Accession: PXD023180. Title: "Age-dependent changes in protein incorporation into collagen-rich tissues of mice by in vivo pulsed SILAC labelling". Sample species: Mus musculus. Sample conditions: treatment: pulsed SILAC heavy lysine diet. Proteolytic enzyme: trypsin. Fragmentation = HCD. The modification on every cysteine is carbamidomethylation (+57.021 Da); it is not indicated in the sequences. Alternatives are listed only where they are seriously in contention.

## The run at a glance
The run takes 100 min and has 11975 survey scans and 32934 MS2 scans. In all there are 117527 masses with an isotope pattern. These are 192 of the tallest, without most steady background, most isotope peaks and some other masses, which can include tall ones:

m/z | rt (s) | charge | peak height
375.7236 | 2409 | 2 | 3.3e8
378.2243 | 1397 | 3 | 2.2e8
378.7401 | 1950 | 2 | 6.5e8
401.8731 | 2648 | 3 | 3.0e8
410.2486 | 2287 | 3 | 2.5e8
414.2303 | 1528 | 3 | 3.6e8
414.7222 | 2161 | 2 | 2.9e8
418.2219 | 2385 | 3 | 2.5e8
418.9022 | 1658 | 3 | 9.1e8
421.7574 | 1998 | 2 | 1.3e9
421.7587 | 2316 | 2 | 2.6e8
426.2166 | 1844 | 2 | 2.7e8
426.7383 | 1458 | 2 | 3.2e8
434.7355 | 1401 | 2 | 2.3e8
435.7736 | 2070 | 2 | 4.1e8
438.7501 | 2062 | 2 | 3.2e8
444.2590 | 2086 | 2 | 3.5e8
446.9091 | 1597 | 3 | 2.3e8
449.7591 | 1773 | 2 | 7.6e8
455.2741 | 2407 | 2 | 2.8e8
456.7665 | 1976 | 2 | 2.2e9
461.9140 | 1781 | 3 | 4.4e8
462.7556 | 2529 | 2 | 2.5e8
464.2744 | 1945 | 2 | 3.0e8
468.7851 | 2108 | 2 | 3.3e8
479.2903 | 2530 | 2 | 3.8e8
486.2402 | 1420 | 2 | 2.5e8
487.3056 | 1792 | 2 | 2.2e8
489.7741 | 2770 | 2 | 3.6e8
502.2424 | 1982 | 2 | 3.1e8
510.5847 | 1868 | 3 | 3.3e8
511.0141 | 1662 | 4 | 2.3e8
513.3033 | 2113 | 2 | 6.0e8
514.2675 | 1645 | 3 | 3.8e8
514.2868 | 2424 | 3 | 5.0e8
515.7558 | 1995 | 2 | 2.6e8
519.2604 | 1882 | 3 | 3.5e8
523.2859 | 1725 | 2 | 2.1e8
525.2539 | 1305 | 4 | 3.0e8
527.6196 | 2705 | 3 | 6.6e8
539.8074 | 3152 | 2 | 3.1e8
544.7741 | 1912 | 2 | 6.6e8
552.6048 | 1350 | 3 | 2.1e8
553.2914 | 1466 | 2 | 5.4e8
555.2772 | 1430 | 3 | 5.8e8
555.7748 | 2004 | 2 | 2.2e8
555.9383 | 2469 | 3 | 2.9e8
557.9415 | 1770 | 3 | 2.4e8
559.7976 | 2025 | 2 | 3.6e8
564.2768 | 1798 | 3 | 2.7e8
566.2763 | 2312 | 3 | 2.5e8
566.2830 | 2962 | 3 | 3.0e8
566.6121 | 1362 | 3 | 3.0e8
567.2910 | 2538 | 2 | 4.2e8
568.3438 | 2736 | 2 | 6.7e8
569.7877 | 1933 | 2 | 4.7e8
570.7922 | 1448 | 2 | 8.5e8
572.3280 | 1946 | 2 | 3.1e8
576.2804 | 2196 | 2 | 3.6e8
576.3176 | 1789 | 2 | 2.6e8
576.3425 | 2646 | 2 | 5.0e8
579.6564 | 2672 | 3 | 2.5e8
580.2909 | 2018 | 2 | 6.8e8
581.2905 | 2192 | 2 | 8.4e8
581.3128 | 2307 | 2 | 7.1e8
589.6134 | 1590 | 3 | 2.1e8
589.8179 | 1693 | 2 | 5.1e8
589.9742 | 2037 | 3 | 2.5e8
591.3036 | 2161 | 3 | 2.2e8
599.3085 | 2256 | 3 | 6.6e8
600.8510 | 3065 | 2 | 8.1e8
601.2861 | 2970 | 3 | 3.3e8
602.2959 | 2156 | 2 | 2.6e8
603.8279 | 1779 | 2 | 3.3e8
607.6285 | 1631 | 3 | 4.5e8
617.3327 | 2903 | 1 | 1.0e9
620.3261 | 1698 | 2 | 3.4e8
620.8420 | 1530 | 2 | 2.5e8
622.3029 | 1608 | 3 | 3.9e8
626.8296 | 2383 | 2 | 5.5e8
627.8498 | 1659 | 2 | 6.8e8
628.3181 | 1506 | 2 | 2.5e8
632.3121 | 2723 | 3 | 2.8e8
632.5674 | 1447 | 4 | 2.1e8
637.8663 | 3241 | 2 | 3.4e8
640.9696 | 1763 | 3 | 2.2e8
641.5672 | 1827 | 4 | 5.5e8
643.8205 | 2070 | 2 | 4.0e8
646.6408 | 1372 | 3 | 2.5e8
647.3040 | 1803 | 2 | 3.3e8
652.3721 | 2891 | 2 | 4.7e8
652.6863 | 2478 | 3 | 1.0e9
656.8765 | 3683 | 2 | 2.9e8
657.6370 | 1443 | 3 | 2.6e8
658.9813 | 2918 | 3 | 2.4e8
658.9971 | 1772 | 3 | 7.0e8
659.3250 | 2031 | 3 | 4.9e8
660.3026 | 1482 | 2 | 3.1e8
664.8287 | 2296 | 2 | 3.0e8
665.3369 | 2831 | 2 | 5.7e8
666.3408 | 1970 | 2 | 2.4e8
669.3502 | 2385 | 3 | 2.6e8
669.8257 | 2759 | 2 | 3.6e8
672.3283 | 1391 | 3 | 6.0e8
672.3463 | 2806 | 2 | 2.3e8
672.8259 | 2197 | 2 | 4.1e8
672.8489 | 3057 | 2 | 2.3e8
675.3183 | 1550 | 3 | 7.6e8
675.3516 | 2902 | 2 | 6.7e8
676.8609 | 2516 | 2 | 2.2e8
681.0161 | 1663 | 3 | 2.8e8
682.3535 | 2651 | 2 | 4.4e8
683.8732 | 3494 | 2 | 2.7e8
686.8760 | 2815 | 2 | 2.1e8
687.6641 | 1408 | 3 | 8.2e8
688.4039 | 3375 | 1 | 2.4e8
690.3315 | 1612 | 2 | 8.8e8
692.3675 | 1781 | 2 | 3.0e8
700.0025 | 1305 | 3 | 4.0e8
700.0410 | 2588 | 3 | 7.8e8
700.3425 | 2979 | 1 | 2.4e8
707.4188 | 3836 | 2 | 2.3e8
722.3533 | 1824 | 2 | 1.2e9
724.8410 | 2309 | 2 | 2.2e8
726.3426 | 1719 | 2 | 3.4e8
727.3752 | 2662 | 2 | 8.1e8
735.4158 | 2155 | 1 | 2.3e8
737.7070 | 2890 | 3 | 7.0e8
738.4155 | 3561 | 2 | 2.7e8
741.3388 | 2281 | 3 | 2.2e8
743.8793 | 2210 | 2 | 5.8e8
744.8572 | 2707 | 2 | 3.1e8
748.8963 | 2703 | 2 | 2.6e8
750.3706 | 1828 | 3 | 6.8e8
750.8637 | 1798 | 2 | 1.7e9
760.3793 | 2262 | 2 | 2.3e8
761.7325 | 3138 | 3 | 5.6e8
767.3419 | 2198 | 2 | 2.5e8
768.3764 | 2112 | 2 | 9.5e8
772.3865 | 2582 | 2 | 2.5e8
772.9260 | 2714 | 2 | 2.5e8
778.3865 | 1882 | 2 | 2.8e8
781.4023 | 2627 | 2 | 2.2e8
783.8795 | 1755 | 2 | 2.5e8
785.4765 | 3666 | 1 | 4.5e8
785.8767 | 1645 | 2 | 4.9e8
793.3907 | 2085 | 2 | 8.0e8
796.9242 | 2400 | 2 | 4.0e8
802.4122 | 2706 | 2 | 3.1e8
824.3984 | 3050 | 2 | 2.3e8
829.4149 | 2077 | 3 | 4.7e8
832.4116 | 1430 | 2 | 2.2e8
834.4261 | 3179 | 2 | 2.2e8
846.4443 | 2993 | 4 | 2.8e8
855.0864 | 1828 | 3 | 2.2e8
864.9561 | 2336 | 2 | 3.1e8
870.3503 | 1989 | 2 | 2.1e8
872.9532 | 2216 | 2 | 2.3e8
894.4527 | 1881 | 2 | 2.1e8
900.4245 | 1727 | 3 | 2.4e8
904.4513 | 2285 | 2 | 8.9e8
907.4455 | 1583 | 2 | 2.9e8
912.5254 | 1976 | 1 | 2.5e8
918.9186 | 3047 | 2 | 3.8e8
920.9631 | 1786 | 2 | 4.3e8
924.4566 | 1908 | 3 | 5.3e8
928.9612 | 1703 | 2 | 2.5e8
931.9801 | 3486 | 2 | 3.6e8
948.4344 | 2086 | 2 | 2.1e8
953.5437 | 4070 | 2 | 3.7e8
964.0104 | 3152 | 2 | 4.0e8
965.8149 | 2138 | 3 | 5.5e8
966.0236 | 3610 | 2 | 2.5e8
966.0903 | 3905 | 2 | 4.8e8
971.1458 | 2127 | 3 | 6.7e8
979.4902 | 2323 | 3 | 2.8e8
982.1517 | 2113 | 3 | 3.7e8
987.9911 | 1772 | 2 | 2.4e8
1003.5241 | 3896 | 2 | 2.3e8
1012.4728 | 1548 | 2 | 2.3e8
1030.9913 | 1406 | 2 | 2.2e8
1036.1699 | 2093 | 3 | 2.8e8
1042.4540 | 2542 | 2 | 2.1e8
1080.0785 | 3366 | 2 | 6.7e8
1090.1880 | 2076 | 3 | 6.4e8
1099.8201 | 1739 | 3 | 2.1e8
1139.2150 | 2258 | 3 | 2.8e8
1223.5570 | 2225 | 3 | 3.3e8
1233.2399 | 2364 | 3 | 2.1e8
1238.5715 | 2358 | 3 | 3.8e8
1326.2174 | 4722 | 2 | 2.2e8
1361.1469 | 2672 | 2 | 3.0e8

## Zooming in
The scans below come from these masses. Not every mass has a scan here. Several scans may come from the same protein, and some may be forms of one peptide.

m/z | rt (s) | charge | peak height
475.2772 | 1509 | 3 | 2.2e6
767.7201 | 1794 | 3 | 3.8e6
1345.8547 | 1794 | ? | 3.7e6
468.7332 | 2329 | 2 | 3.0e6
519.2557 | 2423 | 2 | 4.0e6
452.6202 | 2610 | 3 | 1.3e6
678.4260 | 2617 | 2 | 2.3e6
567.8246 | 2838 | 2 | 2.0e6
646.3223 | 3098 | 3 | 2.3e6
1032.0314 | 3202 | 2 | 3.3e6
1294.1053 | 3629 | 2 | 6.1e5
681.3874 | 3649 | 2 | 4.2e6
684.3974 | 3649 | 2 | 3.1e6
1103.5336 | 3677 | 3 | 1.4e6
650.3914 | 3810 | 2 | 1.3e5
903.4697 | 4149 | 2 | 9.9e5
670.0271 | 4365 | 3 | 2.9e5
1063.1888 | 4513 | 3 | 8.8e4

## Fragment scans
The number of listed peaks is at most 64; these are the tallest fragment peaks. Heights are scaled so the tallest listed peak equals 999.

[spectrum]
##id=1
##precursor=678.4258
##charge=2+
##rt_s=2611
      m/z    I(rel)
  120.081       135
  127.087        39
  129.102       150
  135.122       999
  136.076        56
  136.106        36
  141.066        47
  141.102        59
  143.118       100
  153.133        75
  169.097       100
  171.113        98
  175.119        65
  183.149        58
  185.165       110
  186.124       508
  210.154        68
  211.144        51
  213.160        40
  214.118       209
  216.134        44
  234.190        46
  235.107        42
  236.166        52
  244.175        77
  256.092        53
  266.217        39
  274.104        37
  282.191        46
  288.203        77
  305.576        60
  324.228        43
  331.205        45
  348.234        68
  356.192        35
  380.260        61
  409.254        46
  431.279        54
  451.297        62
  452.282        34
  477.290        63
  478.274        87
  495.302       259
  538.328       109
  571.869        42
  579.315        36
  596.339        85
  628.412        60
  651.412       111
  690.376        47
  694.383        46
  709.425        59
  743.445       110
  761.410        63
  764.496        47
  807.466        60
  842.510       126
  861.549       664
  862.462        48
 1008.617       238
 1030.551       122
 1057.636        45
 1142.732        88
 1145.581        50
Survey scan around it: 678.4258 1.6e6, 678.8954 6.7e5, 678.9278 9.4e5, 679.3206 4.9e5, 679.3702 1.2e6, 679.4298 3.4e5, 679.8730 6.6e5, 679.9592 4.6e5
Labelled peaks: y1 +K(+6.02) 153.133, y2 +I 266.217, y3 +N 380.260, y4 +A 451.297, y5 +S 538.328, y6 +L 651.412, y7 +I 764.496, y8 +P 861.549, y8^2 431.279, y9 +F 1008.617, y10 +K(+6.02) 1142.732, y10^2 571.869, b2 +NV 214.118, b3 +K(+6.02) 348.234, b4 +F 495.302, y1-H2O 135.122, y1-NH3 136.106, b3-NH3 331.205, b4-H2O 477.290, b4-NH3 478.274, a2 186.124, internal PI-CO 183.149, internal PI 211.144, internal VK(+6.02) 234.190, internal K(+6.02)F 282.191, internal PIL 324.228, internal PILSAN 596.339, imm(F) 120.081
Plausible peptides: {"NVK(+6.02)FPILSANIK(+6.02)": "near certain"}

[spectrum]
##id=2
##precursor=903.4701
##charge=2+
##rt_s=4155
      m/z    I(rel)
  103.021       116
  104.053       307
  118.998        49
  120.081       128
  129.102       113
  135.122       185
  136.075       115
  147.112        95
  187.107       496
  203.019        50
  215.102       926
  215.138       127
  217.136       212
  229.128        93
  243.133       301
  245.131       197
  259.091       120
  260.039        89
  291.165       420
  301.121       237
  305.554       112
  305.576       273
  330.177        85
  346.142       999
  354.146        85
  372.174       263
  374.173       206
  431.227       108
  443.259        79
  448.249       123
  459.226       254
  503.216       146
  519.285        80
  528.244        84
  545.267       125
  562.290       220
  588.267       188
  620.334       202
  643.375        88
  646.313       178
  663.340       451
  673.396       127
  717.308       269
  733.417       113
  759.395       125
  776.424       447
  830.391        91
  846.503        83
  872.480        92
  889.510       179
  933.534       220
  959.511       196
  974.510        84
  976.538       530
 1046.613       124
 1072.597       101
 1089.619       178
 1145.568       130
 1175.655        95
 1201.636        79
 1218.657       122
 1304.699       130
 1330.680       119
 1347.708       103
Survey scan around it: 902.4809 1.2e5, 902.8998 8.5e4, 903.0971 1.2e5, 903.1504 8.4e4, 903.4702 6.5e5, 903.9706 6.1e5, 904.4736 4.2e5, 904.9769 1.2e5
Labelled peaks: y1 +K 147.112, y3 +GS 291.165, y4 +R(+0.98) 448.249, y5 +N 562.290, y6 +T 663.340, y7 +L 776.424, y8 +L 889.510, y9 +S 976.538, y10 +L 1089.619, y11 +E 1218.657, y12 +E 1347.708, b2 +DV 215.102, b3 +M 346.142, b4 +L 459.226, b5 +E 588.267, b6 +E 717.308, b7 +L 830.391, y1-H2O 129.102, y4-NH3 431.227, y5-NH3 545.267, y6-NH3 646.313, y7-NH3 759.395, y8-NH3 872.480, y9-NH3 959.511, y10-NH3 1072.597, y11-NH3 1201.636, y12-NH3 1330.680, a2 187.107, internal LT 215.138, internal ML-CO 217.136, internal LE 243.133, internal ML 245.131, internal EE 259.091, internal LEE 372.174, internal MLE 374.173, internal MLEE 503.216, imm(M) 104.053
Plausible peptides: {"DVMLEELSLLTNR(+0.98)GSK": "very likely"}

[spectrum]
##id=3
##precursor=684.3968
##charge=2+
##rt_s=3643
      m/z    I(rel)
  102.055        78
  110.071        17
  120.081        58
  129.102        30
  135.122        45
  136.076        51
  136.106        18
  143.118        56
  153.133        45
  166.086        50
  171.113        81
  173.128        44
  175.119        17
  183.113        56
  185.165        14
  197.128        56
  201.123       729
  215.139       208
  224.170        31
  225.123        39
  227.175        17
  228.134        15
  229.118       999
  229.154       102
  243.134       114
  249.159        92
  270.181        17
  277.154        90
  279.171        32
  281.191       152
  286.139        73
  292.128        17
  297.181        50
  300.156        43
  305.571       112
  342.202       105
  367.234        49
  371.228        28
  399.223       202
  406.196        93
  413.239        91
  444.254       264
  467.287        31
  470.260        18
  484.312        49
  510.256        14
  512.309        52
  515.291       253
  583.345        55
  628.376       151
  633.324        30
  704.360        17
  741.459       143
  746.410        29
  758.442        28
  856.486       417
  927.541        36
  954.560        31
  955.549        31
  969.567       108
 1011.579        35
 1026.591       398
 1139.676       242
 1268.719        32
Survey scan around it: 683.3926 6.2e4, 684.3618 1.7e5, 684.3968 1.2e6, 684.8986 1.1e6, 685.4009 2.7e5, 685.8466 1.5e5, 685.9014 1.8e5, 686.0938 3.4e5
Labelled peaks: y1 +K(+6.02) 153.133, y2 +A 224.170, y3 +G 281.191, y4 +Y 444.254, y5 +A 515.291, y6 +L 628.376, y7 +L 741.459, y8 +D 856.486, y9 +I 969.567, y10 +G 1026.591, y11 +L 1139.676, y12 +E 1268.719, b2 +VE 229.118, b3 +L 342.202, b4 +G 399.223, b5 +I 512.309, y1-H2O 135.122, y1-NH3 136.106, a2 201.123, a4 371.228, a5 484.312, internal LG-CO 143.118, internal LG 171.113, internal EL-CO 215.139, internal EL-H2O 225.123, internal LL 227.175, internal EL 243.134, internal GID 286.139, internal AYG 292.128, internal ELG 300.156, internal ELGI 413.239, imm(E) 102.055, imm(Y) 136.076
Plausible peptides: {"VELGIDLLAYGAK(+6.02)": "near certain"}

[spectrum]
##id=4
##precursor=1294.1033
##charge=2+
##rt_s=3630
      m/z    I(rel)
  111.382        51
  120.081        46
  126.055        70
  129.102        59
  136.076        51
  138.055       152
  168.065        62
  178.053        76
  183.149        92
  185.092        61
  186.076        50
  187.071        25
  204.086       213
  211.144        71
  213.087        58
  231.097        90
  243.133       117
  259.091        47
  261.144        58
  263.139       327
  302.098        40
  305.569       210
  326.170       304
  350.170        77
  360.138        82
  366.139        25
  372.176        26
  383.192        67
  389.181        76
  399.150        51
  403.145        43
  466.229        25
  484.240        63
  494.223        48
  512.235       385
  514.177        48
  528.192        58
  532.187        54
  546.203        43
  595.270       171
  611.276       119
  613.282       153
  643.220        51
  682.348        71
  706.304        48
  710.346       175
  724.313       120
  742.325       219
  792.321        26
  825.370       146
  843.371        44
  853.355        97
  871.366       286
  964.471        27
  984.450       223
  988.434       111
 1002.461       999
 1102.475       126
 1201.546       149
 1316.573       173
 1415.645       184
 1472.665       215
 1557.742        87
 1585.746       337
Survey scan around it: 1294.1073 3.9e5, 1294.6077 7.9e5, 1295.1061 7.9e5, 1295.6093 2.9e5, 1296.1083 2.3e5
Labelled peaks: y2 +EL 261.144, y7 792.321, y9 +PL 1002.461, b6 611.276, b7 +V 710.346, b8 +D 825.370, b9 +Y 988.434, b10 +N 1102.475, b11 +V 1201.546, b12 +D 1316.573, b13 +V 1415.645, b14 +G 1472.665, b15 +I 1585.746, y2-H2O 243.133, y3-H2O 372.176, y9-H2O 984.450, a7 682.348, a15 1557.742, internal IP-CO 183.149, internal GE 187.071, internal IP 211.144, internal ET-H2O 213.087, internal ET 231.097, internal EE 259.091, internal DGE 302.098, internal PLD 326.170, internal ETE 360.138, internal PLDG 383.192, internal DGET 403.145, internal PLDGE 512.235, internal PLDGET 613.282, imm(Y) 136.076
Plausible peptides: {"LSSGEHVDYNVDVGIPLDGETEEL": "near certain"}

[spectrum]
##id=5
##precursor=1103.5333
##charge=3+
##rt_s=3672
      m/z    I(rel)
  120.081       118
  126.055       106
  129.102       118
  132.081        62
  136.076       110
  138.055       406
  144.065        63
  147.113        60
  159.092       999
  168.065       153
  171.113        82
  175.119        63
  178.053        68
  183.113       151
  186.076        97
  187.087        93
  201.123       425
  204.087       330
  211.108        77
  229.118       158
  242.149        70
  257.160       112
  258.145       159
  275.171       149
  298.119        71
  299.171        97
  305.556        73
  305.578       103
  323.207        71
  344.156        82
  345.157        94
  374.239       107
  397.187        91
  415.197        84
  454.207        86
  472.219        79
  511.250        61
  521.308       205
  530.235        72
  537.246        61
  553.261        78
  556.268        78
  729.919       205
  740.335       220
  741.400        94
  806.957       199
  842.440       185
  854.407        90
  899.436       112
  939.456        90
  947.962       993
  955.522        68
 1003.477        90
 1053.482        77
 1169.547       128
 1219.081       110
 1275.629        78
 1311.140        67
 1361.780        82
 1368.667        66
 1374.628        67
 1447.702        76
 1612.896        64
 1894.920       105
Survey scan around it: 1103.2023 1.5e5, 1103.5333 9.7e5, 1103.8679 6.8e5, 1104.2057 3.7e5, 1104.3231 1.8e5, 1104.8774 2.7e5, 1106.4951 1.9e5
Labelled peaks: y1 +K 147.113, y2 +Q 275.171, y3 +V 374.239, y4 +F 521.308, y6 +GY 741.400, y7 +T 842.440, y8 +I 955.522, y16^2 899.436, y17 +P 1894.920, y17^2 947.962, y20^2 +EWQ 1169.547, y21^2 +V 1219.081, y22^2 +L 1275.629, y23^2 +A 1311.140, b2 +EV 229.118, b3 +W 415.197, b4 +G 472.219, y1-H2O 129.102, y2-H2O 257.160, y2-NH3 258.145, y17-NH3^2 939.456, b2-H2O 211.108, b3-H2O 397.187, b4-H2O 454.207, b7-H2O 740.335, b8-NH3 854.407, a2 201.123, internal NAL 299.171, internal PPK 323.207, internal GTNA 344.156, internal WGT 345.157, internal PPKDD 553.261, imm(F) 120.081, imm(Y) 136.076, imm(W) 159.092
Plausible peptides: {"EVWGTNALVEWQPPKDDGNSEITGYFVQK picked at isotope +1": "toss-up", "EVWGTN(+0.98)ALVEWQPPKDDGNSEITGYFVQK": "long shot"}

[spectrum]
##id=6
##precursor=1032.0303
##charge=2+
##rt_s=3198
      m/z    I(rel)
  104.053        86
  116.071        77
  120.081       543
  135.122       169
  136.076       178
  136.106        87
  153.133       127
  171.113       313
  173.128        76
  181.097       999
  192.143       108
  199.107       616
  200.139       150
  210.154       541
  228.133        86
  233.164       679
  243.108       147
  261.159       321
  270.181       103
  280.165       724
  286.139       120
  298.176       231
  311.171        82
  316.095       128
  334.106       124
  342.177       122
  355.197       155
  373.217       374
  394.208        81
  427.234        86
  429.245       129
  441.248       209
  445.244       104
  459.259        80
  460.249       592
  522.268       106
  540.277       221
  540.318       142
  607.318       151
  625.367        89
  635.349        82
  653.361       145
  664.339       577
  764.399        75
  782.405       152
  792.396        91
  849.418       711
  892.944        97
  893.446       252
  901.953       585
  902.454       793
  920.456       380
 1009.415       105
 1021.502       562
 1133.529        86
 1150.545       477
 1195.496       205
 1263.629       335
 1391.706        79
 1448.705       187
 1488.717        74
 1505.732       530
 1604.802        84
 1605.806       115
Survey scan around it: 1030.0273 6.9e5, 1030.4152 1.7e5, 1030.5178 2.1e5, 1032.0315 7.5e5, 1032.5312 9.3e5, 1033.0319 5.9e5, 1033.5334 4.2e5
Labelled peaks: y1 +K(+6.02) 153.133, y2 +G 210.154, y3 +Y 373.217, y4 +S 460.249, y5 +F 607.318, y6 +G 664.339, y7 +Q 792.396, y8 +G 849.418, y9 +A 920.456, y10 +T 1021.502, y11 +E 1150.545, y12 +L 1263.629, y14 +GQ 1448.705, y15 +G 1505.732, y16 +V 1604.802, y18^2 +PT 901.953, b2 +FL 261.159, b4 +PT 459.259, y1-H2O 135.122, y1-NH3 136.106, y2-H2O 192.143, y11-NH3 1133.529, y15-NH3 1488.717, y18-H2O^2 892.944, y18-NH3^2 893.446, b4-H2O 441.248, b5-H2O 540.318, a2 233.164, internal PT-CO 171.113, internal PT-H2O 181.097, internal PT 199.107, internal GGQ 243.108, internal PTV-H2O 280.165, internal PTV 298.176, internal VGGQ 342.177, internal PTVG 355.197, internal PTVGGQ 540.277, imm(F) 120.081, imm(Y) 136.076, y18^2 isotope 902.454, y16 isotope 1605.806
Plausible peptides: {"FLPTVGGQLETAGQGFSYGK(+6.02)": "near certain"}

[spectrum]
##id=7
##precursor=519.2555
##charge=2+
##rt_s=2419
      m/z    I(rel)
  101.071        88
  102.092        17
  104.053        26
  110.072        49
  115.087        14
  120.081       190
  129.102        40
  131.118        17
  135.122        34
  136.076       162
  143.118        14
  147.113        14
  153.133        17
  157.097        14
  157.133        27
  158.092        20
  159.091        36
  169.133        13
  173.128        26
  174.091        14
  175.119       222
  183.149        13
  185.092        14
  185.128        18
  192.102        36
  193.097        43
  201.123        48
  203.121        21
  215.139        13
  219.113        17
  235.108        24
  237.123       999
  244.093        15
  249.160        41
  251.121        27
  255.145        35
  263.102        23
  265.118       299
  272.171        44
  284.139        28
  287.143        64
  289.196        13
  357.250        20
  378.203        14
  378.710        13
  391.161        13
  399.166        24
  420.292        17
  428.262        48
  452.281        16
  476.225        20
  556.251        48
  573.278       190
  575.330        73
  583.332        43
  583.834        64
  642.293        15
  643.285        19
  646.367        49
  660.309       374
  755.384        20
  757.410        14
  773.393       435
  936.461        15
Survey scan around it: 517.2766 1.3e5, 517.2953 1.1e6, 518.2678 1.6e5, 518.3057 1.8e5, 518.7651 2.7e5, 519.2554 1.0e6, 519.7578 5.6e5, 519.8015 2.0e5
Labelled peaks: y1 +R 175.119, y3 +WD 476.225, y4 +P 573.278, y4^2 287.143, y5 +S 660.309, y6 +I 773.393, y7 +Y 936.461, b2 +TY 265.118, b3 +I 378.203, y1-NH3 158.092, y4-NH3 556.251, y5-H2O 642.293, y5-NH3 643.285, y6-H2O 755.384, a2 237.123, internal SP-CO 157.097, internal IS-CO 173.128, internal SP 185.092, internal IS 201.123, internal PW 284.139, internal PWD 399.166, imm(Y) 136.076, imm(W) 159.091
Plausible peptides: {"TYISPWDR": "near certain"}

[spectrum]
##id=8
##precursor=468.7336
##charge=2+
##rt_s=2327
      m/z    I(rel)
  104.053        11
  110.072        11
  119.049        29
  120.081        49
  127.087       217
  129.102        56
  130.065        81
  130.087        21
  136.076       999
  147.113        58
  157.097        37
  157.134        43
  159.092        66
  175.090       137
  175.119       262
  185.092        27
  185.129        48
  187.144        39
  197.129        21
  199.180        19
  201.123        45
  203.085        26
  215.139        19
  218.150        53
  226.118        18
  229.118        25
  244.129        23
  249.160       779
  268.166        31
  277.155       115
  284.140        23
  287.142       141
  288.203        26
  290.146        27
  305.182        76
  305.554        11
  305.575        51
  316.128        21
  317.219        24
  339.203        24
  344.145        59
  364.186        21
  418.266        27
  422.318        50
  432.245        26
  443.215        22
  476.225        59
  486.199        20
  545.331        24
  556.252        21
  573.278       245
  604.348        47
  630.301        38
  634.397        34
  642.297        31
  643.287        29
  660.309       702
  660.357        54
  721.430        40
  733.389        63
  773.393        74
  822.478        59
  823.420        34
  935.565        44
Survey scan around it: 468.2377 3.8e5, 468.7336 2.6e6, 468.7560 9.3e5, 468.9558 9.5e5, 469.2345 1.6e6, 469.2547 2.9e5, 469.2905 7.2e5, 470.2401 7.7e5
Against scan 7, the neutral mass is about 101.04 Da lighter. Shared peaks include scan 7's y1, y3, y4, y4^2, y5 and y6. Moved by the same mass: that scan's b3 to 277.155 (b2 here).
Labelled peaks: y1 +R 175.119, y2 +D 290.146, y3 +W 476.225, y4 +P 573.278, y4^2 287.142, y5 +S 660.309, y6 +I 773.393, b2 +YI 277.155, b3 +S 364.186, y4-NH3 556.252, y5-H2O 642.297, y5-NH3 643.287, a2 249.160, internal SP-CO 157.097, internal SP 185.092, internal IS 201.123, internal PW 284.140, internal SPWD 486.199, imm(Y) 136.076, imm(W) 159.092
Plausible peptides: {"YISPWDR": "near certain"}

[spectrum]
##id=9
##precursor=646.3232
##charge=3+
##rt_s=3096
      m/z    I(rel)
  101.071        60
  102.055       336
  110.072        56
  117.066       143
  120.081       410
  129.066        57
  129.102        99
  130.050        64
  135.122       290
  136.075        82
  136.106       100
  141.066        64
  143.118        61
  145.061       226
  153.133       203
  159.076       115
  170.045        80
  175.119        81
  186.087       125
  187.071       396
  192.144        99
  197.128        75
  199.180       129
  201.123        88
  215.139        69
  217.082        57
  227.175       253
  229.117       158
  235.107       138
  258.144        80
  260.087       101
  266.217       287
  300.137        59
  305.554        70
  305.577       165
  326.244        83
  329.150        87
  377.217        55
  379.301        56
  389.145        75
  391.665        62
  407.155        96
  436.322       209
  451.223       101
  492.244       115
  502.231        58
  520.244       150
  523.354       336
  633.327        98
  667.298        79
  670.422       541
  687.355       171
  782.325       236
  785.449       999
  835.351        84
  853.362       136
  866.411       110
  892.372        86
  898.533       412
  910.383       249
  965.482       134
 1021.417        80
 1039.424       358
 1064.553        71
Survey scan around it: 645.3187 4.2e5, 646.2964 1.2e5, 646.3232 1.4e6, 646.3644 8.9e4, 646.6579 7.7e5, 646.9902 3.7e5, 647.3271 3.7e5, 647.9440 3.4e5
Labelled peaks: y1 +K(+6.02) 153.133, y2 +L 266.217, y3 +L 379.301, y4 +G 436.322, y5 +S 523.354, y6 +F 670.422, y7 +D 785.449, y8 +L 898.533, b2 +SG 145.061, b3 +D 260.087, b5 +GK(+6.02) 451.223, b7 +SE 667.298, b8 +D 782.325, b8^2 391.665, b9 +A 853.362, b10 +G 910.383, b11 +E 1039.424, y1-H2O 135.122, y1-NH3 136.106, b6-H2O 520.244, b9-H2O 835.351, b10-H2O 892.372, b11-H2O 1021.417, a2 117.066, internal AG-CO 101.071, internal AG 129.066, internal DA-CO 159.076, internal DA 187.071, internal GK(+6.02) 192.144, internal LL-CO 199.180, internal LD-CO 201.123, internal SE 217.082, internal LL 227.175, internal LD 229.117, internal FS 235.107, internal SGL 258.144, internal DFSG 407.155, imm(E) 102.055, imm(F) 120.081
Plausible peptides: {"SGDGK(+6.02)SEDAGELDFSGLLK(+6.02)": "near certain"}

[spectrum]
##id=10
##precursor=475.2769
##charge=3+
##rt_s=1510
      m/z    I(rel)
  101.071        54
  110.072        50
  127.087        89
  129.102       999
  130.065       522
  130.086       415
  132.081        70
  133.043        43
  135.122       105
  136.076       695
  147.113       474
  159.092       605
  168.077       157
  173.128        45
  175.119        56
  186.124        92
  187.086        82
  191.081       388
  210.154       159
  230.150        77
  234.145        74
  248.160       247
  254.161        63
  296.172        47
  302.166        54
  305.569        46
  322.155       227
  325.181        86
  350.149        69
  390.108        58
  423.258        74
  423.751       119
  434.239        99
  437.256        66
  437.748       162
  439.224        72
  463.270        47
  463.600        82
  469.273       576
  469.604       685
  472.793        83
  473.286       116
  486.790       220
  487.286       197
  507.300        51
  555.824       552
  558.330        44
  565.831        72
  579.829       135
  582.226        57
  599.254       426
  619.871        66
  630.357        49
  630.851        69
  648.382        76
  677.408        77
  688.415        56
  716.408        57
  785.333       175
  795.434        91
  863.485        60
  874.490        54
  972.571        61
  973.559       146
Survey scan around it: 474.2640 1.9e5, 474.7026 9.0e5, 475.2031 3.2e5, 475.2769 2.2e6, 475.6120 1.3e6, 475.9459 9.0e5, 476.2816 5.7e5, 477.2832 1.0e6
Labelled peaks: y1 +K 147.113, y2 +T 248.160, y3 +W 434.239, y8^2 507.300, y9^2 +P 555.824, y10^2 +K 619.871, y11^2 +G 648.382, y1-H2O 129.102, y1-NH3 130.086, y2-H2O 230.150, b2-H2O 168.077, b3-H2O 296.172, b8-NH3 874.490, b8-H2O^2 437.256, b8-NH3^2 437.748, b9-H2O 972.571, b9-NH3 973.559, b9-H2O^2 486.790, b9-NH3^2 487.286, b10-H2O^2 579.829, b11-H2O^2 630.357, b11-NH3^2 630.851, a1 101.071, p-H2O^3 469.273, p-NH3^3 469.604, internal GK 186.124, internal PR 254.161, internal PRPQVV 677.408, imm(W) 159.092
Plausible peptides: {"QGKPRPQVVWTK": "near certain"}

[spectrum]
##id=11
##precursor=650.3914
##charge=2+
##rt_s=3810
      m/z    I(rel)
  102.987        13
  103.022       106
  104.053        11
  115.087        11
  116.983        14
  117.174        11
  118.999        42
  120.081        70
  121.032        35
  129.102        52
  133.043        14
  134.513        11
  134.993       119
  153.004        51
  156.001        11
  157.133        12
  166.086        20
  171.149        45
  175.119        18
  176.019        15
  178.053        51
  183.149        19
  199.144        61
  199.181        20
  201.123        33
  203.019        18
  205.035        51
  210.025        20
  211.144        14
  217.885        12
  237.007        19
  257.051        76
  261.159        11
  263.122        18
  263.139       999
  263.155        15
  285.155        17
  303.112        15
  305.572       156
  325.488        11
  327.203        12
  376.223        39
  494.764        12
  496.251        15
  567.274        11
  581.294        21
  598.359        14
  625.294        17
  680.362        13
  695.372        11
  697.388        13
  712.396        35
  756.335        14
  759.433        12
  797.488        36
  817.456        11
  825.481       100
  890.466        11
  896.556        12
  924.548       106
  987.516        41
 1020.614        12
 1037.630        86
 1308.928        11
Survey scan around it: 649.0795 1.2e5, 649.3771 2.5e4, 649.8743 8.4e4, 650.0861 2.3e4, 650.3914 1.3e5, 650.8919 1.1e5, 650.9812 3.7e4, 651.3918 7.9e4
Labelled peaks: y1 +F 166.086, y2 +P 263.139, y3 +I 376.223, b6 598.359, b7 +N 712.396, b8 +L 825.481, b9 +V 924.548, b10 +I 1037.630, b2-NH3 211.144, b7-NH3 695.372, b10-NH3 1020.614, a8 797.488, a9 896.556, internal NLV 327.203, imm(F) 120.081
Plausible peptides: {"KVGEALNLVIPF": "very likely"}

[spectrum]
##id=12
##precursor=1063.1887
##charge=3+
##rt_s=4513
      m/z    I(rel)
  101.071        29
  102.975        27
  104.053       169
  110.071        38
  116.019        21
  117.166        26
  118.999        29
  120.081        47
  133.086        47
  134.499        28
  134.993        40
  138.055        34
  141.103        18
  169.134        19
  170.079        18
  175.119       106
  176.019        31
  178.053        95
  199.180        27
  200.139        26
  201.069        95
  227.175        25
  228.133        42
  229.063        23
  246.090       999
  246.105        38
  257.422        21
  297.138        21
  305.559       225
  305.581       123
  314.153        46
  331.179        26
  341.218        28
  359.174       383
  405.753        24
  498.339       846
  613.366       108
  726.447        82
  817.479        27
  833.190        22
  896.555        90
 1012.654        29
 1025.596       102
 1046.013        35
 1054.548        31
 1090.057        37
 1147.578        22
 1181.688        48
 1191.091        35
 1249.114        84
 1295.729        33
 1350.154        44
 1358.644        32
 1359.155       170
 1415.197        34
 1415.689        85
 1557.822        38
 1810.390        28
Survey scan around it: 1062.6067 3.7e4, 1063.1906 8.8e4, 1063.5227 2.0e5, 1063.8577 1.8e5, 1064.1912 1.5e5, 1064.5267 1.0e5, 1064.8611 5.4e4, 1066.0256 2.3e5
Labelled peaks: y1 +R 175.119, y4 +PLL 498.339, y5 +D 613.366, y6 +I 726.447, y8 +GL 896.555, y9 +E 1025.596, y11 +GV 1181.688, y12 +N 1295.729, y14 +FD 1557.822, y19^2 1054.548, y20^2 +A 1090.057, y22^2 +AM 1191.091, y25^2 +GYD 1358.644, y26^2 +L 1415.197, b2 +MN 246.090, b3 +I 359.174, b2-NH3 229.063, a3 331.179, internal IL-CO 199.180, internal NI-CO 200.139, internal IL 227.175, internal NI 228.133, internal NIL 341.218, imm(M) 104.053, imm(H) 110.071, imm(F) 120.081, y26^2 isotope 1415.689
Plausible peptides: {"MNILGYDAMALGNHEFDNGVEGLIDPLLR": "near certain"}

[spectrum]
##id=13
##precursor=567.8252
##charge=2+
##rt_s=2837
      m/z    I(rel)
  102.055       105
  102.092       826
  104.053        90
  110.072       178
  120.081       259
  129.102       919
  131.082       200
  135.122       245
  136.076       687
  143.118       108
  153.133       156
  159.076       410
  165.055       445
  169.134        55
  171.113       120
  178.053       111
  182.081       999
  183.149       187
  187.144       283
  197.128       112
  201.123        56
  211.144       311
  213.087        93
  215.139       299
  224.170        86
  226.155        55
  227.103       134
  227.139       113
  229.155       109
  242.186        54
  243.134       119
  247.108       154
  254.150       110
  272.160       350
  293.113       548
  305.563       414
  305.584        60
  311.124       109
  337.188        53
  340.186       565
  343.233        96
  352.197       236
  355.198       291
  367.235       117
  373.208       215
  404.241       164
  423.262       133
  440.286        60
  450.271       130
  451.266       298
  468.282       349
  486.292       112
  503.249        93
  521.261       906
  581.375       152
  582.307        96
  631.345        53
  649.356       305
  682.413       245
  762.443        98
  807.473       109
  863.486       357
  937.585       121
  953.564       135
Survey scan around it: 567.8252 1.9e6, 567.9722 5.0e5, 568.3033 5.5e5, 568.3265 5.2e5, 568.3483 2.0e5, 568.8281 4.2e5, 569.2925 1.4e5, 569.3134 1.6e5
Labelled peaks: y1 +Y 182.081, y2 +E 311.124, y4 +PL 521.261, y5 +K 649.356, y6 +L 762.443, y7 +T 863.486, b2 +TG 159.076, b3 +I 272.160, b4 +T 373.208, b5 +L 486.292, b9 953.564, y2-H2O 293.113, y4-H2O 503.249, y5-H2O 631.345, b3-H2O 254.150, b4-H2O 355.198, b5-H2O 468.282, a2 131.082, internal GI-CO 143.118, internal GI 171.113, internal PL-CO 183.149, internal IT-CO 187.144, internal IT-H2O 197.128, internal PL 211.144, internal IT 215.139, internal KP 226.155, internal LK 242.186, internal LE 243.134, internal PLE 340.186, internal TLK 343.233, internal TLKP 440.286, imm(E) 102.055, imm(Y) 136.076
Plausible peptides: {"TGITLKPLEY": "near certain"}

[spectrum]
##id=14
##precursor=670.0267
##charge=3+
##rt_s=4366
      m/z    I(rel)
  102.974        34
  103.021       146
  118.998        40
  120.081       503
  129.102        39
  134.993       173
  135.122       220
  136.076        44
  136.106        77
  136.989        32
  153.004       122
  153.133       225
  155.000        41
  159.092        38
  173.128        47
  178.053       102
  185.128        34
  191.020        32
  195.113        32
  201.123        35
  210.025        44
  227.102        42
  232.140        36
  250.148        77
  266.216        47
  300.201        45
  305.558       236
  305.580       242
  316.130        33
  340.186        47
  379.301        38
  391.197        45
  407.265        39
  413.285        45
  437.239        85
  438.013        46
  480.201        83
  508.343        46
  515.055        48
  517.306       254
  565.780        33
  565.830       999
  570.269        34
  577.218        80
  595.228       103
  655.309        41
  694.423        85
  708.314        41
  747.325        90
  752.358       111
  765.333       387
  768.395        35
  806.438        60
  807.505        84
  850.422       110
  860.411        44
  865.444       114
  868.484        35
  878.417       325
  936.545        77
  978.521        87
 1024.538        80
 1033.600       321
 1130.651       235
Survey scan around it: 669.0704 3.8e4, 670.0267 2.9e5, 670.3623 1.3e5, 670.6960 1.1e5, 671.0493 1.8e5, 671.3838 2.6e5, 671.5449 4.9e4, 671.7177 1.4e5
Labelled peaks: y1 +K(+6.02) 153.133, y2 +L 266.216, y3 +L 379.301, y4 +E 508.343, y5 +W 694.423, y6 +I 807.505, y7 +E 936.545, y8 +P 1033.600, y8^2 517.306, y9 +P 1130.651, y9^2 565.830, b2 +K(+6.02)D 250.148, b4 +DD 480.201, b5 +D 595.228, b6 +L 708.314, b7 +G 765.333, b8 +I 878.417, y1-H2O 135.122, y1-NH3 136.106, b2-H2O 232.140, b5-H2O 577.218, b7-H2O 747.325, b8-H2O 860.411, a8 850.422, internal PP 195.113, internal PE 227.102, internal WE 316.130, internal PEI 340.186, internal IPPE 437.239, internal PEIWE 655.309, internal PPEIWE 752.358, internal PEIWEL 768.395, imm(W) 159.092
Plausible peptides: {"K(+6.02)DDDDLGIPPEIWELLK(+6.02)": "near certain"}

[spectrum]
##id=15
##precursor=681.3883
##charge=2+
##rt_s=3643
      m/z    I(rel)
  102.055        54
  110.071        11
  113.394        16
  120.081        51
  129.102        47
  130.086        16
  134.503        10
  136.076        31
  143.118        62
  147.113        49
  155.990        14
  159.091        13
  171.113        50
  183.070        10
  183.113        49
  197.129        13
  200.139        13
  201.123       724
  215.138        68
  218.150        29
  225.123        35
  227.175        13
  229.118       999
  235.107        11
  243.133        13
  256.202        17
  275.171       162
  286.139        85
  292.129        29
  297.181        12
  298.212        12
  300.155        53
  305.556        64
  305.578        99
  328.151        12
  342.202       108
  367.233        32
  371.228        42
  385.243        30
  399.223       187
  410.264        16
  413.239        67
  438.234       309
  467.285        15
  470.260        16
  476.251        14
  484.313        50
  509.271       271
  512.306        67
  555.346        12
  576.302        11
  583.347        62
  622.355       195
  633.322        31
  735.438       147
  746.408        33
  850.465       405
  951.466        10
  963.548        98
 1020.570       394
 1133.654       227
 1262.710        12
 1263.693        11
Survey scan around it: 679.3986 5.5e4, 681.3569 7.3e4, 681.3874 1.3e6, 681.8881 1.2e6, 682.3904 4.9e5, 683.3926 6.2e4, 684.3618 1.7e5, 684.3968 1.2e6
Against scan 3, the neutral mass is about 6.02 Da lighter. The peaks in common include that scan's b2, b3, b4 and b5. Shifted by that mass: scan 3's y1 to 147.113, y2 to 218.150, y3 to 275.171, y4 to 438.234, y5 to 509.271.
Labelled peaks: y1 +K 147.113, y2 +A 218.150, y3 +G 275.171, y4 +Y 438.234, y5 +A 509.271, y6 +L 622.355, y7 +L 735.438, y8 +D 850.465, y9 +I 963.548, y10 +G 1020.570, y11 +L 1133.654, b2 +VE 229.118, b3 +L 342.202, b4 +G 399.223, b5 +I 512.306, y1-H2O 129.102, y1-NH3 130.086, y2-H2O 200.139, a2 201.123, a4 371.228, a5 484.313, internal LG-CO 143.118, internal LG 171.113, internal EL-CO 215.138, internal EL-H2O 225.123, internal LL 227.175, internal AY 235.107, internal EL 243.133, internal GID 286.139, internal AYG 292.129, internal LLA 298.212, internal ELG 300.155, internal ELGI 413.239, imm(E) 102.055, imm(Y) 136.076
Plausible peptides: {"VELGIDLLAYGAK": "near certain"}

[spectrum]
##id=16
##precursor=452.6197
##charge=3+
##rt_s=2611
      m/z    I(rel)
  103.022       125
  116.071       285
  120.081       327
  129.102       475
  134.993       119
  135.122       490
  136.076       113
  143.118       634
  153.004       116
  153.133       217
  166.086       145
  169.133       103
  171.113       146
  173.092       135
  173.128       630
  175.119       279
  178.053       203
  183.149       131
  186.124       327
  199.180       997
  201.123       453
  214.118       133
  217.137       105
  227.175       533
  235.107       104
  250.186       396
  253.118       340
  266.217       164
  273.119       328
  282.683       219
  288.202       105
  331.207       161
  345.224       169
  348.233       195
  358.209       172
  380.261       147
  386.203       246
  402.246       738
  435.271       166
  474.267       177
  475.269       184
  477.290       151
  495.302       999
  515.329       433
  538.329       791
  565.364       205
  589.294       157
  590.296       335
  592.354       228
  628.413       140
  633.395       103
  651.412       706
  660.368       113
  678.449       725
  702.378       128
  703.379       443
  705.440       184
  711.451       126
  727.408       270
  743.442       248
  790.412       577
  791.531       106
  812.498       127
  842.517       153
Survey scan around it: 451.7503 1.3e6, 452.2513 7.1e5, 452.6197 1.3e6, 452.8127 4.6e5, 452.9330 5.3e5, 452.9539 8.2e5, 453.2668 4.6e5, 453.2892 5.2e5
Same neutral mass as scan 1, at another charge and at about the same time. Recurring here: scan 1's b2, b3, b4, y1, y2, y3, y5 and y6.
Labelled peaks: y1 +K(+6.02) 153.133, y2 +I 266.217, y3 +N 380.261, y5 +SA 538.329, y6 +L 651.412, b2 +NV 214.118, b3 +K(+6.02) 348.233, b4 +F 495.302, b5 +P 592.354, b6 +I 705.440, y1-H2O 135.122, b3-NH3 331.207, b4-H2O 477.290, a2 186.124, internal SAN 273.119, internal LSAN 386.203, imm(F) 120.081
Plausible peptides: {"NVK(+6.02)FPILSANIK(+6.02)": "near certain"}

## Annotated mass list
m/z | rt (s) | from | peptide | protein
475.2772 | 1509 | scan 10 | QGKPRPQVVWTK | Mybpc2
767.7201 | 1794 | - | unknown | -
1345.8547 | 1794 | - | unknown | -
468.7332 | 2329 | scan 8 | YISPWDR | Myoz1
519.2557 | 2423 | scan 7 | TYISPWDR | Myoz1
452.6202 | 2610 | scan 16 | NVK(+6.02)FPILSANIK(+6.02) | Nt5e
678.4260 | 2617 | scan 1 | NVK(+6.02)FPILSANIK(+6.02) | Nt5e
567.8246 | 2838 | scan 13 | TGITLKPLEY | Mybpc2
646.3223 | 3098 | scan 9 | SGDGK(+6.02)SEDAGELDFSGLLK(+6.02) | Mybpc2
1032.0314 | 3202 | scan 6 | FLPTVGGQLETAGQGFSYGK(+6.02) | Myoz1
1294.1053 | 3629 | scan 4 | LSSGEHVDYNVDVGIPLDGETEEL | Myoz1
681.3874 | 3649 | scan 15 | VELGIDLLAYGAK | Myoz1
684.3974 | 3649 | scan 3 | VELGIDLLAYGAK(+6.02) | Myoz1
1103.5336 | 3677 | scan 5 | EVWGTNALVEWQPPKDDGNSEITGYFVQK picked at isotope +1 (modification uncertain) | Mybpc2
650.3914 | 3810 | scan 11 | KVGEALNLVIPF | Mybpc2
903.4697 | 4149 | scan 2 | DVMLEELSLLTNR(+0.98)GSK | Myoz1
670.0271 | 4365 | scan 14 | K(+6.02)DDDDLGIPPEIWELLK(+6.02) | Mybpc2
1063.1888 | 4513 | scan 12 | MNILGYDAMALGNHEFDNGVEGLIDPLLR | Nt5e

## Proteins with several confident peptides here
- Scans 1, 12 and 16: 2 peptides of 5'-nucleotidase (Nt5e, Q61503). These scans cover residues 107-147 of its 576 residues.
- Scans 2, 3, 4, 6, 7, 8 and 15: 6 peptides of Myozenin-1 (Myoz1, Q9JK37). These scans cover residues 43-58, 90-109, 180-187, 197-209 and 273-296 of its 296 residues.
- Scans 5, 9, 10, 11, 13 and 14: 6 peptides of Myosin-binding protein C, fast-type (Mybpc2, Q5XKE0). These scans cover residues 167-185, 198-214, 848-871, 938-966 and 1025-1034 of its 1136 residues.